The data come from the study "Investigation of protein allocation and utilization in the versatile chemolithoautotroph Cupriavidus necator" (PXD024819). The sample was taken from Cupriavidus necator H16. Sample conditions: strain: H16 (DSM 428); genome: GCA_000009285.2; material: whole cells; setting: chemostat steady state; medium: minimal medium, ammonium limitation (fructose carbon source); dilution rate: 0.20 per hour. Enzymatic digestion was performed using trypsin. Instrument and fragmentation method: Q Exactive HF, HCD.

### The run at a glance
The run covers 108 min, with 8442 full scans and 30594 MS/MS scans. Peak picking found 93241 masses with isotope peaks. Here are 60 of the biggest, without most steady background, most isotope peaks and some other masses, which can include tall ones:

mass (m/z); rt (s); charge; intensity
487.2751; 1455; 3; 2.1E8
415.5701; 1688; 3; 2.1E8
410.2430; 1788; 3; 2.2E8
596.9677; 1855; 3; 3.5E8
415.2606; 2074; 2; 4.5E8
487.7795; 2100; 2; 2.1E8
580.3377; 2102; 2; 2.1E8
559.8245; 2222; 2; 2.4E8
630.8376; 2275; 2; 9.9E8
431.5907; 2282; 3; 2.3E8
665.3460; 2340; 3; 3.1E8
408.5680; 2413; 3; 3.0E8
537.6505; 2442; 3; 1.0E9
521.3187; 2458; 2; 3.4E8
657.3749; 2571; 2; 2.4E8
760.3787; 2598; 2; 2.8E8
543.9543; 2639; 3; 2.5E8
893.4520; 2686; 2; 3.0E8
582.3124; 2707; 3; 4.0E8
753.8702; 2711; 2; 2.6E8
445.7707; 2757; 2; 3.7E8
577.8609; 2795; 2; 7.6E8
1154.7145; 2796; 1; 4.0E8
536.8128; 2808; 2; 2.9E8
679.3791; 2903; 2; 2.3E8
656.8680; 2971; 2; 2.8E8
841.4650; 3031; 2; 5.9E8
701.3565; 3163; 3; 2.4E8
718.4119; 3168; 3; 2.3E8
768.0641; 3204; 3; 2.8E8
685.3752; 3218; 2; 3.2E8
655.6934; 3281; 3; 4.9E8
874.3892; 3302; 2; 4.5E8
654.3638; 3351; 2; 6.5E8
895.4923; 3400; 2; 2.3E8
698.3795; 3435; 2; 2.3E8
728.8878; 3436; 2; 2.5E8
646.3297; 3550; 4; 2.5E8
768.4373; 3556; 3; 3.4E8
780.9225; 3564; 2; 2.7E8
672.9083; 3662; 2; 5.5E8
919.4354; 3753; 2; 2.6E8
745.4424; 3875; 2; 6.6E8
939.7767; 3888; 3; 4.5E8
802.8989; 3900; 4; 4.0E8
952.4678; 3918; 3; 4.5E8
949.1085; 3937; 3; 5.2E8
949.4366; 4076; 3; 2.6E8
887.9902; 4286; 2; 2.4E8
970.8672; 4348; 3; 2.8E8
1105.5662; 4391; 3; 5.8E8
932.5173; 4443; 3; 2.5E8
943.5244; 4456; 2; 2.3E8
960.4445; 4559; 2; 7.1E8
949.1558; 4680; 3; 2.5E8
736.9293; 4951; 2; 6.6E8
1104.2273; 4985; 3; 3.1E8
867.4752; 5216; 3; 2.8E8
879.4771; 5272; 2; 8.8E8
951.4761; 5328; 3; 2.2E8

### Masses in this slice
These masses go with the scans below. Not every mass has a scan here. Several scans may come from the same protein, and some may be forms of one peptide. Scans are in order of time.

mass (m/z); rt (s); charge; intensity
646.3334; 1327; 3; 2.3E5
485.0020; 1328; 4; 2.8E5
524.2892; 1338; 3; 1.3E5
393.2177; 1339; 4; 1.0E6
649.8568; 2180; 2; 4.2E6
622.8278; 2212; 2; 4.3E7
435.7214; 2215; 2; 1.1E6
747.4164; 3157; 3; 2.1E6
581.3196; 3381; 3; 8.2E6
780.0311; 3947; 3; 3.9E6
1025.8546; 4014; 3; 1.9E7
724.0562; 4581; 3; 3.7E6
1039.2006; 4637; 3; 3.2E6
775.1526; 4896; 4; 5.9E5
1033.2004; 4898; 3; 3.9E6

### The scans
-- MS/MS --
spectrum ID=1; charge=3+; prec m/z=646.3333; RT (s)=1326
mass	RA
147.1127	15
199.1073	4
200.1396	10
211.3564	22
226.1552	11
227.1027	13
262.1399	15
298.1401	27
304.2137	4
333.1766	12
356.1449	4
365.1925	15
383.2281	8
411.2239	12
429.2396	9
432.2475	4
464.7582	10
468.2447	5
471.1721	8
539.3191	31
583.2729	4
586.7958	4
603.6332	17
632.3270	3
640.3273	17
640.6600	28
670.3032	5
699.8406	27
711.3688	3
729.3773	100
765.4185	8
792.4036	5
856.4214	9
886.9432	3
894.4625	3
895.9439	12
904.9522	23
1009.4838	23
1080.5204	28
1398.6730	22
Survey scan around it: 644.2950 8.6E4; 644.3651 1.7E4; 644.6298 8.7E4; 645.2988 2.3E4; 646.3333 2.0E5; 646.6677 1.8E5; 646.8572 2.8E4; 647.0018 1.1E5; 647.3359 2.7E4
Rank 1: KPEALPEEDAKPAEVADK [0.99]
Ions assigned: 147.1127 -> y1; 262.1399 -> y2; 333.1766 -> y3; 432.2475 -> y4; 632.3270 -> y6; 729.3773 -> y7; 365.1925 -> y7 2+; 429.2396 -> y8 2+; 464.7582 -> y9 2+; 586.7958 -> y11 2+; 1398.6730 -> y13; 699.8406 -> y13 2+; 856.4214 -> y16 2+; 904.9522 -> y17 2+; 603.6332 -> y17 3+; 226.1552 -> b2; 539.3191 -> b5; 765.4185 -> b7; 894.4625 -> b8; 1009.4838 -> b9; 1080.5204 -> b10; 895.9439 -> b17 2+; 711.3688 -> y7-H2O; 886.9432 -> b17-H2O 2+; 640.3273 -> precursor-H2O 3+; 640.6600 -> precursor-NH3 3+; 199.1073 -> PE-CO internal; 200.1396 -> AK internal; 227.1027 -> PE internal; 298.1401 -> PEA internal; 356.1449 -> PEE internal; 411.2239 -> PEAL internal; 468.2447 -> PAEVA internal; 471.1721 -> PEED internal; 583.2729 -> PAEVAD internal; 670.3032 -> PEEDAK internal

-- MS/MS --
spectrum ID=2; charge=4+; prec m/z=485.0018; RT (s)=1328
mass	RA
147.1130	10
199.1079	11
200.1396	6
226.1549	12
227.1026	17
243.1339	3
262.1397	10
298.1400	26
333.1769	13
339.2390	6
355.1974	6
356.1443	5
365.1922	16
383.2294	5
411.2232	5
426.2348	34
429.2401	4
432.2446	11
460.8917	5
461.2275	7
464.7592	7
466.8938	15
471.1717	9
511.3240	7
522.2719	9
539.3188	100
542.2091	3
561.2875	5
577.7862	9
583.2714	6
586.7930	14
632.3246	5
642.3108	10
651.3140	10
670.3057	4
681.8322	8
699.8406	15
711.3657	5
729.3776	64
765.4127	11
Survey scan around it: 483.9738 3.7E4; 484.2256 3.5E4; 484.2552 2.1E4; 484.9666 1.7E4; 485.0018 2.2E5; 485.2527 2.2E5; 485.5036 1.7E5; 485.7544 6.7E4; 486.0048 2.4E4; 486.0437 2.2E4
Same neutral mass as scan 1, in a different charge state and at about the same time. Shared peaks include scan 1's y4, y6, y7, y7 2+, y8 2+, y9 2+, y11 2+ and y13 2+.
Rank 1: KPEALPEEDAKPAEVADK [0.99]
Ions assigned: 147.1130 -> y1; 262.1397 -> y2; 333.1769 -> y3; 432.2446 -> y4; 561.2875 -> y5; 632.3246 -> y6; 729.3776 -> y7; 365.1922 -> y7 2+; 429.2401 -> y8 2+; 464.7592 -> y9 2+; 522.2719 -> y10 2+; 586.7930 -> y11 2+; 651.3140 -> y12 2+; 699.8406 -> y13 2+; 466.8938 -> y13 3+; 226.1549 -> b2; 355.1974 -> b3; 426.2348 -> b4; 539.3188 -> b5; 765.4127 -> b7; 711.3657 -> y7-H2O; 577.7862 -> y11-H2O 2+; 642.3108 -> y12-H2O 2+; 511.3240 -> a5; 199.1079 -> PE-CO internal; 200.1396 -> AK internal; 227.1026 -> PE internal; 298.1400 -> PEA internal; 356.1443 -> PEE internal; 411.2232 -> PEAL internal; 471.1717 -> PEED internal; 542.2091 -> PEEDA internal; 583.2714 -> PAEVAD internal; 670.3057 -> PEEDAK internal

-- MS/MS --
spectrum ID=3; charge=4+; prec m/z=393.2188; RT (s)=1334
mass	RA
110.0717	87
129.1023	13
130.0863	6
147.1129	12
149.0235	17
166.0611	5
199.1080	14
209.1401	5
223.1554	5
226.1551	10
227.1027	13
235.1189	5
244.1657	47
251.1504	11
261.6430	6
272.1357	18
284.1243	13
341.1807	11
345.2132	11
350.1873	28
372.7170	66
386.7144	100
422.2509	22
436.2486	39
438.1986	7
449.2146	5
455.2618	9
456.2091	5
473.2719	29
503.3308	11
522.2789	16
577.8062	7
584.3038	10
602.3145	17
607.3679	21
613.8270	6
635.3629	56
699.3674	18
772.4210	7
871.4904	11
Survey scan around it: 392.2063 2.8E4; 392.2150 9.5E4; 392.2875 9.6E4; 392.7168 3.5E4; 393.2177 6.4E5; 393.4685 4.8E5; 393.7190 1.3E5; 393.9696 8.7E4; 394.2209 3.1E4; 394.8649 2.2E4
Rank 1: RDIHIHVPEGATPK [0.99]
Ions assigned: 147.1129 -> y1; 244.1657 -> y2; 345.2132 -> y3; 473.2719 -> y5; 602.3145 -> y6; 699.3674 -> y7; 350.1873 -> y7 2+; 272.1357 -> b2; 522.2789 -> b4; 261.6430 -> b4 2+; 635.3629 -> b5; 772.4210 -> b6; 386.7144 -> b6 2+; 871.4904 -> b7; 436.2486 -> b7 2+; 577.8062 -> b10 2+; 129.1023 -> y1-H2O; 130.0863 -> y1-NH3; 226.1551 -> y2-H2O; 455.2618 -> y5-H2O; 584.3038 -> y6-H2O; 341.1807 -> y7-H2O 2+; 607.3679 -> a5; 199.1080 -> TP internal; 223.1554 -> IH-CO internal; 227.1027 -> PE internal; 251.1504 -> IH internal; 284.1243 -> PEG internal; 456.2091 -> PEGAT internal; 110.0717 -> H immonium

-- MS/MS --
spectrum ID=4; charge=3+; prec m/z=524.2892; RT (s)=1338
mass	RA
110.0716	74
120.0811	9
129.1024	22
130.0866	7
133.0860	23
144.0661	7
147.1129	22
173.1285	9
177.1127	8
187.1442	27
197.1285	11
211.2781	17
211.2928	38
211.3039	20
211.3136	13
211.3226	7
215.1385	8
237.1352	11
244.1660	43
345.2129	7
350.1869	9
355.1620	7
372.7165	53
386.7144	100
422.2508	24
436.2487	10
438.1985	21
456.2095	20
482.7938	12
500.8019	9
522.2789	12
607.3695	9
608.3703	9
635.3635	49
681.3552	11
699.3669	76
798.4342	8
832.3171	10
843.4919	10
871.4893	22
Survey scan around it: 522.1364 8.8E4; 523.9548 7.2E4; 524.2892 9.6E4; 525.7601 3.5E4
Rank 1: RDIHIHVPEGATPK picked at isotope +1 [0.99]
Ions assigned: 147.1129 -> y1; 244.1660 -> y2; 345.2129 -> y3; 699.3669 -> y7; 350.1869 -> y7 2+; 798.4342 -> y8; 522.2789 -> b4; 635.3635 -> b5; 386.7144 -> b6 2+; 871.4893 -> b7; 436.2487 -> b7 2+; 129.1024 -> y1-H2O; 130.0866 -> y1-NH3; 681.3552 -> y7-H2O; 607.3695 -> a5; 843.4919 -> a7; 197.1285 -> VP internal; 237.1352 -> HV internal; 355.1620 -> PEGA internal; 456.2095 -> PEGAT internal; 110.0716 -> H immonium; 608.3703 -> a5 isotope

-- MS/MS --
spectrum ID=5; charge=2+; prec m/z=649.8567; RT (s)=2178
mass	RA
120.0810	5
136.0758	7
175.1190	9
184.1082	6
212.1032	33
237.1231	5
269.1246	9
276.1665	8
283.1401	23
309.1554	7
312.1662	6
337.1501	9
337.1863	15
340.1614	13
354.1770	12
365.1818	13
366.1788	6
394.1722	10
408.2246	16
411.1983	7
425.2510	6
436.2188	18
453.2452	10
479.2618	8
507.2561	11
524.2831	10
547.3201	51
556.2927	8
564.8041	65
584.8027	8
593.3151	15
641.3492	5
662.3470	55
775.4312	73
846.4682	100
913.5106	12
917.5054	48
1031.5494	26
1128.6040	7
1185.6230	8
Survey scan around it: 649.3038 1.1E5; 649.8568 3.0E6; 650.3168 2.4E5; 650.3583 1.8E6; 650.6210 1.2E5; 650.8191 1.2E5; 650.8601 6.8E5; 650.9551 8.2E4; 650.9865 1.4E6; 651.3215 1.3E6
Rank 1: LGPNAALDGTITR [0.99]
Ions assigned: 175.1190 -> y1; 276.1665 -> y2; 547.3201 -> y5; 662.3470 -> y6; 775.4312 -> y7; 846.4682 -> y8; 917.5054 -> y9; 1031.5494 -> y10; 1128.6040 -> y11; 564.8041 -> y11 2+; 1185.6230 -> y12; 593.3151 -> y12 2+; 453.2452 -> b5; 524.2831 -> b6; 556.2927 -> y11-NH3 2+; 584.8027 -> y12-NH3 2+; 365.1818 -> b4-NH3; 436.2188 -> b5-NH3; 507.2561 -> b6-NH3; 425.2510 -> a5; 641.3492 -> precursor-NH3 2+; 184.1082 -> PN-CO internal; 212.1032 -> PN internal; 269.1246 -> GPN internal; 283.1401 -> PNA internal; 340.1614 -> GPNA internal; 354.1770 -> PNAA internal

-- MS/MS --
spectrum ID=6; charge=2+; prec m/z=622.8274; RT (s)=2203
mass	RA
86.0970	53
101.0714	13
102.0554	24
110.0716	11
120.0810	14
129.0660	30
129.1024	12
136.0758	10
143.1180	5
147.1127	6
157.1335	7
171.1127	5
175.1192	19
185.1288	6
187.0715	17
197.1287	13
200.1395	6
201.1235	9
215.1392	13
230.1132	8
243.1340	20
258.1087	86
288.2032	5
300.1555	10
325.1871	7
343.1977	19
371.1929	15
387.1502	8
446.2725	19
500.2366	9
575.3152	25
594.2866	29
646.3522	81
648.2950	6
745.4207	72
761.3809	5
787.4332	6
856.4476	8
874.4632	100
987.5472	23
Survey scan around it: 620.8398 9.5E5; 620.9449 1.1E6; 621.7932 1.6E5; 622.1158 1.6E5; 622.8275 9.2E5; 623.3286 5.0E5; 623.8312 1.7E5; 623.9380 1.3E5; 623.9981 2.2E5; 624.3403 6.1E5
Rank 1: AGEIEVAESAIR [0.99]
Ions assigned: 175.1192 -> y1; 288.2032 -> y2; 446.2725 -> y4; 575.3152 -> y5; 646.3522 -> y6; 745.4207 -> y7; 874.4632 -> y8; 987.5472 -> y9; 129.0660 -> b2; 258.1087 -> b3; 371.1929 -> b4; 500.2366 -> b5; 856.4476 -> y8-H2O; 101.0714 -> a2; 230.1132 -> a3; 343.1977 -> a4; 143.1180 -> VA-CO internal; 157.1335 -> AI-CO internal; 171.1127 -> VA internal; 185.1288 -> AI internal; 187.0715 -> GE internal; 215.1392 -> EI-CO internal; 243.1340 -> EI internal; 300.1555 -> GEI internal; 86.0970 -> L/I immonium; 102.0554 -> E immonium

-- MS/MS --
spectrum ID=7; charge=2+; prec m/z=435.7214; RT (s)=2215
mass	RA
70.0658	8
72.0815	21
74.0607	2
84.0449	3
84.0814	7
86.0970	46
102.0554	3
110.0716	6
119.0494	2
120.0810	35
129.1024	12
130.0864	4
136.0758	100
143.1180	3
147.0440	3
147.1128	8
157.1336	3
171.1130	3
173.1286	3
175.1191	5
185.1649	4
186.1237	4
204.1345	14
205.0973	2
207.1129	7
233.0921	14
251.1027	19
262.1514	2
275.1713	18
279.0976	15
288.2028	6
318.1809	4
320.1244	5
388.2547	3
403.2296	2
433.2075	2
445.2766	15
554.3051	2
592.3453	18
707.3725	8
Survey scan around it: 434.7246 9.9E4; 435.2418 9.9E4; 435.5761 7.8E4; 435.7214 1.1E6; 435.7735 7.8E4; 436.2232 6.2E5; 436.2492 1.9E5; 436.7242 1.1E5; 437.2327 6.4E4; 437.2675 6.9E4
Rank 1: YDFGLAGK [0.99]
Ions assigned: 147.1128 -> y1; 204.1345 -> y2; 275.1713 -> y3; 388.2547 -> y4; 445.2766 -> y5; 592.3453 -> y6; 707.3725 -> y7; 279.0976 -> b2; 129.1024 -> y1-H2O; 130.0864 -> y1-NH3; 186.1237 -> y2-H2O; 251.1027 -> a2; 143.1180 -> GL-CO internal; 171.1130 -> GL internal; 205.0973 -> FG internal; 318.1809 -> FGL internal; 320.1244 -> DFG internal; 433.2075 -> DFGL internal; 84.0814 -> K-NH3 immonium; 86.0970 -> L/I immonium; 120.0810 -> F immonium; 136.0758 -> Y immonium

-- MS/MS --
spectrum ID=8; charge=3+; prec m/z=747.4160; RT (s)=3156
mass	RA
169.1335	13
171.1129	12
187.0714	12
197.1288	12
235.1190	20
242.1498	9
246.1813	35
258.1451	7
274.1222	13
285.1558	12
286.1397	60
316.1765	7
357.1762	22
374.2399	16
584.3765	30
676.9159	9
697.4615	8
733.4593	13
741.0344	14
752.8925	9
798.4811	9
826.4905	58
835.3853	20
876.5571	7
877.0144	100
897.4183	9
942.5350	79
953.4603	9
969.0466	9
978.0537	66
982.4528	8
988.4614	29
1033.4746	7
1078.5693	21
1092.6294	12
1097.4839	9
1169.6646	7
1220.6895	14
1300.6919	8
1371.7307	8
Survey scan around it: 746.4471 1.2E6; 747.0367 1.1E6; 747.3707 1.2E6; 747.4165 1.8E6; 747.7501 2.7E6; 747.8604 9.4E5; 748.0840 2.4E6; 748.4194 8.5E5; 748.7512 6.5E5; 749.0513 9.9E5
Rank 1: ADVAMTGEITLRGEVLPIGGLK [0.90]
Ions assigned: 374.2399 -> y4; 584.3765 -> y6; 697.4615 -> y7; 676.9159 -> y13 2+; 733.4593 -> y14 2+; 826.4905 -> y16 2+; 877.0144 -> y17 2+; 942.5350 -> y18 2+; 978.0537 -> y19 2+; 187.0714 -> b2; 286.1397 -> b3; 357.1762 -> b4; 969.0466 -> y19-H2O 2+; 258.1451 -> a3; 171.1129 -> VA internal

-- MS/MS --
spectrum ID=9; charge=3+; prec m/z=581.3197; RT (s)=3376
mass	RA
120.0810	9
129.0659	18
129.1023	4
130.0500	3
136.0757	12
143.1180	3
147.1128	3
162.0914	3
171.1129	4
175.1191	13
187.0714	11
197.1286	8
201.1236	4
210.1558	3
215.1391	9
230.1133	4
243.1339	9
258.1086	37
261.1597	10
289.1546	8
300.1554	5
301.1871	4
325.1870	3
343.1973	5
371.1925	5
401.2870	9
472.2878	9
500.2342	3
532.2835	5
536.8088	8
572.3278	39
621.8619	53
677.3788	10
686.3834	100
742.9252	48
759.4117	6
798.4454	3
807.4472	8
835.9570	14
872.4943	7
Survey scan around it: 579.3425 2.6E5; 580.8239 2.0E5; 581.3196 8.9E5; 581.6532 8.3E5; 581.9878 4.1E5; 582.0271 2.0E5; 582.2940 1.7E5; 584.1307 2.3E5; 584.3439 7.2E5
Compared with scan 6, the neutral mass is about 497.30 Da heavier. Shared peaks include scan 6's b2, b3, b4, b5 and y1.
Rank 1: AGEIEVAESAIRDIIR [0.99]
Ions assigned: 175.1191 -> y1; 401.2870 -> y3; 472.2878 -> y8 2+; 536.8088 -> y9 2+; 572.3278 -> y10 2+; 621.8619 -> y11 2+; 686.3834 -> y12 2+; 742.9252 -> y13 2+; 807.4472 -> y14 2+; 835.9570 -> y15 2+; 129.0659 -> b2; 258.1086 -> b3; 371.1925 -> b4; 500.2342 -> b5; 677.3788 -> y12-H2O 2+; 798.4454 -> y14-H2O 2+; 230.1133 -> a3; 343.1973 -> a4; 143.1180 -> VA-CO internal; 171.1129 -> VA internal; 187.0714 -> GE internal; 215.1391 -> EI-CO internal; 243.1339 -> EI internal; 300.1554 -> GEI internal

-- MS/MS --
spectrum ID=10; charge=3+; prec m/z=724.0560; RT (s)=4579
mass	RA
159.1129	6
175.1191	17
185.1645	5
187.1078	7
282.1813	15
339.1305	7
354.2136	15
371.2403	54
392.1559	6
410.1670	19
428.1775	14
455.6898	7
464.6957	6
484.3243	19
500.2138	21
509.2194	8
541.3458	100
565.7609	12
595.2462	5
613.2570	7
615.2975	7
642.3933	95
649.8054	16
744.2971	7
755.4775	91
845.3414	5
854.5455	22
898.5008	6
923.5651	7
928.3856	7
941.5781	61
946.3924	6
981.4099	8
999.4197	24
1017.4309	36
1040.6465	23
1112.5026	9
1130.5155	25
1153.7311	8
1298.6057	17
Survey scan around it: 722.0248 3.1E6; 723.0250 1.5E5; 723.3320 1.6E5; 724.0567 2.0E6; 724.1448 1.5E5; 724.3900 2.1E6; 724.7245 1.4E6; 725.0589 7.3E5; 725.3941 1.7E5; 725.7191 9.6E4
Rank 1: DGPSAGGAMTTALVSVLTGIPVR [0.99]
Ions assigned: 175.1191 -> y1; 371.2403 -> y3; 484.3243 -> y4; 541.3458 -> y5; 642.3933 -> y6; 755.4775 -> y7; 854.5455 -> y8; 941.5781 -> y9; 1040.6465 -> y10; 1153.7311 -> y11; 428.1775 -> b5; 613.2570 -> b8; 744.2971 -> b9; 845.3414 -> b10; 946.3924 -> b11; 1017.4309 -> b12; 1130.5155 -> b13; 354.2136 -> y3-NH3; 923.5651 -> y9-H2O; 898.5008 -> y19-H2O 2+; 339.1305 -> b4-H2O; 410.1670 -> b5-H2O; 595.2462 -> b8-H2O; 928.3856 -> b11-H2O; 999.4197 -> b12-H2O; 1112.5026 -> b13-H2O; 1298.6057 -> b15-H2O; 159.1129 -> VS-CO internal; 187.1078 -> VS internal

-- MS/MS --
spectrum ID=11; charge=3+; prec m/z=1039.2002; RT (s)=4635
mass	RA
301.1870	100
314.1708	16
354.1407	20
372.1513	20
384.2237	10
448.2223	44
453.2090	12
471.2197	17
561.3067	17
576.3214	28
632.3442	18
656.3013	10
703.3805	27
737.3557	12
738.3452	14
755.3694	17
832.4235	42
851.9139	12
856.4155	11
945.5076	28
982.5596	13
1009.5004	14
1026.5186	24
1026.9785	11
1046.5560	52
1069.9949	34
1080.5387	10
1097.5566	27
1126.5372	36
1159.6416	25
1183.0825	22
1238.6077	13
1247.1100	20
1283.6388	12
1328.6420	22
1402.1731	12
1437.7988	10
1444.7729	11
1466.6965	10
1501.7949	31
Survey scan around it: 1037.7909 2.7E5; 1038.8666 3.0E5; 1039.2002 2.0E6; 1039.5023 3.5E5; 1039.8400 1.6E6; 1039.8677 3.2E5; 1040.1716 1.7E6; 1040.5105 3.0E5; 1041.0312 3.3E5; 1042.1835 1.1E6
Rank 1: ENQVGQVTGLAWTEVGGDLLTIEAAIM[+15.9949]PGK picked at isotope +2 [0.99]
Ions assigned: 301.1870 -> y3; 448.2223 -> y4; 561.3067 -> y5; 632.3442 -> y6; 703.3805 -> y7; 832.4235 -> y8; 945.5076 -> y9; 1046.5560 -> y10; 1159.6416 -> y11; 1444.7729 -> y14; 1501.7949 -> y15; 372.1513 -> b3; 471.2197 -> b4; 656.3013 -> b6; 755.3694 -> b7; 856.4155 -> b8; 1026.5186 -> b10; 1097.5566 -> b11; 1283.6388 -> b12; 384.2237 -> y4-CH4SO; 982.5596 -> y10-CH4SO; 1437.7988 -> y15-CH4SO; 354.1407 -> b3-H2O; 453.2090 -> b4-H2O; 737.3557 -> b7-H2O; 738.3452 -> b7-NH3; 1009.5004 -> b10-NH3; 1080.5387 -> b11-NH3; 314.1708 -> IEA internal

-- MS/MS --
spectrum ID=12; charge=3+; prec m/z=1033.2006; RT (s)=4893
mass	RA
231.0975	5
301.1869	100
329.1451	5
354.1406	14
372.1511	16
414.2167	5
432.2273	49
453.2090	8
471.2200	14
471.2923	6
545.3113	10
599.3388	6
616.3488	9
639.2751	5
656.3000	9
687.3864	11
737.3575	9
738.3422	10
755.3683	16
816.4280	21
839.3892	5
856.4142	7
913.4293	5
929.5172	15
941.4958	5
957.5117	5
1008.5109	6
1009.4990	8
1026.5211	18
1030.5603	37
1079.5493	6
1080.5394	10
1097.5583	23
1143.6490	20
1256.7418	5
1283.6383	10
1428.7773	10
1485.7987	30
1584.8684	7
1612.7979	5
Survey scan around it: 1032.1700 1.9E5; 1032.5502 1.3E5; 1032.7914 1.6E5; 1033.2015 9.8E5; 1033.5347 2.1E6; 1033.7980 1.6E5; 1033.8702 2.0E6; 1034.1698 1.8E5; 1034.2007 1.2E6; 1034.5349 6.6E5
Rank 1: ENQVGQVTGLAWTEVGGDLLTIEAAIMPGK [0.99]
Ions assigned: 301.1869 -> y3; 432.2273 -> y4; 545.3113 -> y5; 616.3488 -> y6; 687.3864 -> y7; 816.4280 -> y8; 929.5172 -> y9; 1030.5603 -> y10; 1143.6490 -> y11; 1428.7773 -> y14; 1485.7987 -> y15; 1584.8684 -> y16; 372.1511 -> b3; 471.2200 -> b4; 656.3000 -> b6; 755.3683 -> b7; 856.4142 -> b8; 913.4293 -> b9; 1026.5211 -> b10; 1097.5583 -> b11; 1283.6383 -> b12; 1612.7979 -> b15; 414.2167 -> y4-H2O; 354.1406 -> b3-H2O; 453.2090 -> b4-H2O; 639.2751 -> b6-NH3; 737.3575 -> b7-H2O; 738.3422 -> b7-NH3; 839.3892 -> b8-NH3; 1008.5109 -> b10-H2O; 1009.4990 -> b10-NH3; 1079.5493 -> b11-H2O; 1080.5394 -> b11-NH3; 231.0975 -> TE internal; 329.1451 -> VGGD internal

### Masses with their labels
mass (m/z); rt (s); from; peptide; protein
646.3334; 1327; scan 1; KPEALPEEDAKPAEVADK; lon
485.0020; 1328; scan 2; KPEALPEEDAKPAEVADK; lon
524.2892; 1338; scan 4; RDIHIHVPEGATPK picked at isotope +1; lon
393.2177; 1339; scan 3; RDIHIHVPEGATPK; lon
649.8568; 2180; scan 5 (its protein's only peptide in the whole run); LGPNAALDGTITR; PHG297 (rests on one peptide)
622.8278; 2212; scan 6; AGEIEVAESAIR; lon
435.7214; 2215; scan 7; YDFGLAGK; lon
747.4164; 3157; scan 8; ADVAMTGEITLRGEVLPIGGLK; lon
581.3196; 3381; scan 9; AGEIEVAESAIRDIIR; lon
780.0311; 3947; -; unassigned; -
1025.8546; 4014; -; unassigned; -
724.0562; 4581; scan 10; DGPSAGGAMTTALVSVLTGIPVR; lon
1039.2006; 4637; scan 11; ENQVGQVTGLAWTEVGGDLLTIEAAIM[+15.9949]PGK picked at isotope +2; lon
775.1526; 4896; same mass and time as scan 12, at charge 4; ENQVGQVTGLAWTEVGGDLLTIEAAIMPGK; lon
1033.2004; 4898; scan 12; ENQVGQVTGLAWTEVGGDLLTIEAAIMPGK; lon

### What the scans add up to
- Scans 1, 2, 3, 4, 6, 7, 8, 9, 10, 11 and 12: 8 peptides of Lon protease (lon, Q0KBK2). These scans cover residues 521-536, 587-624, 665-723 and 777-794 of its 804 residues.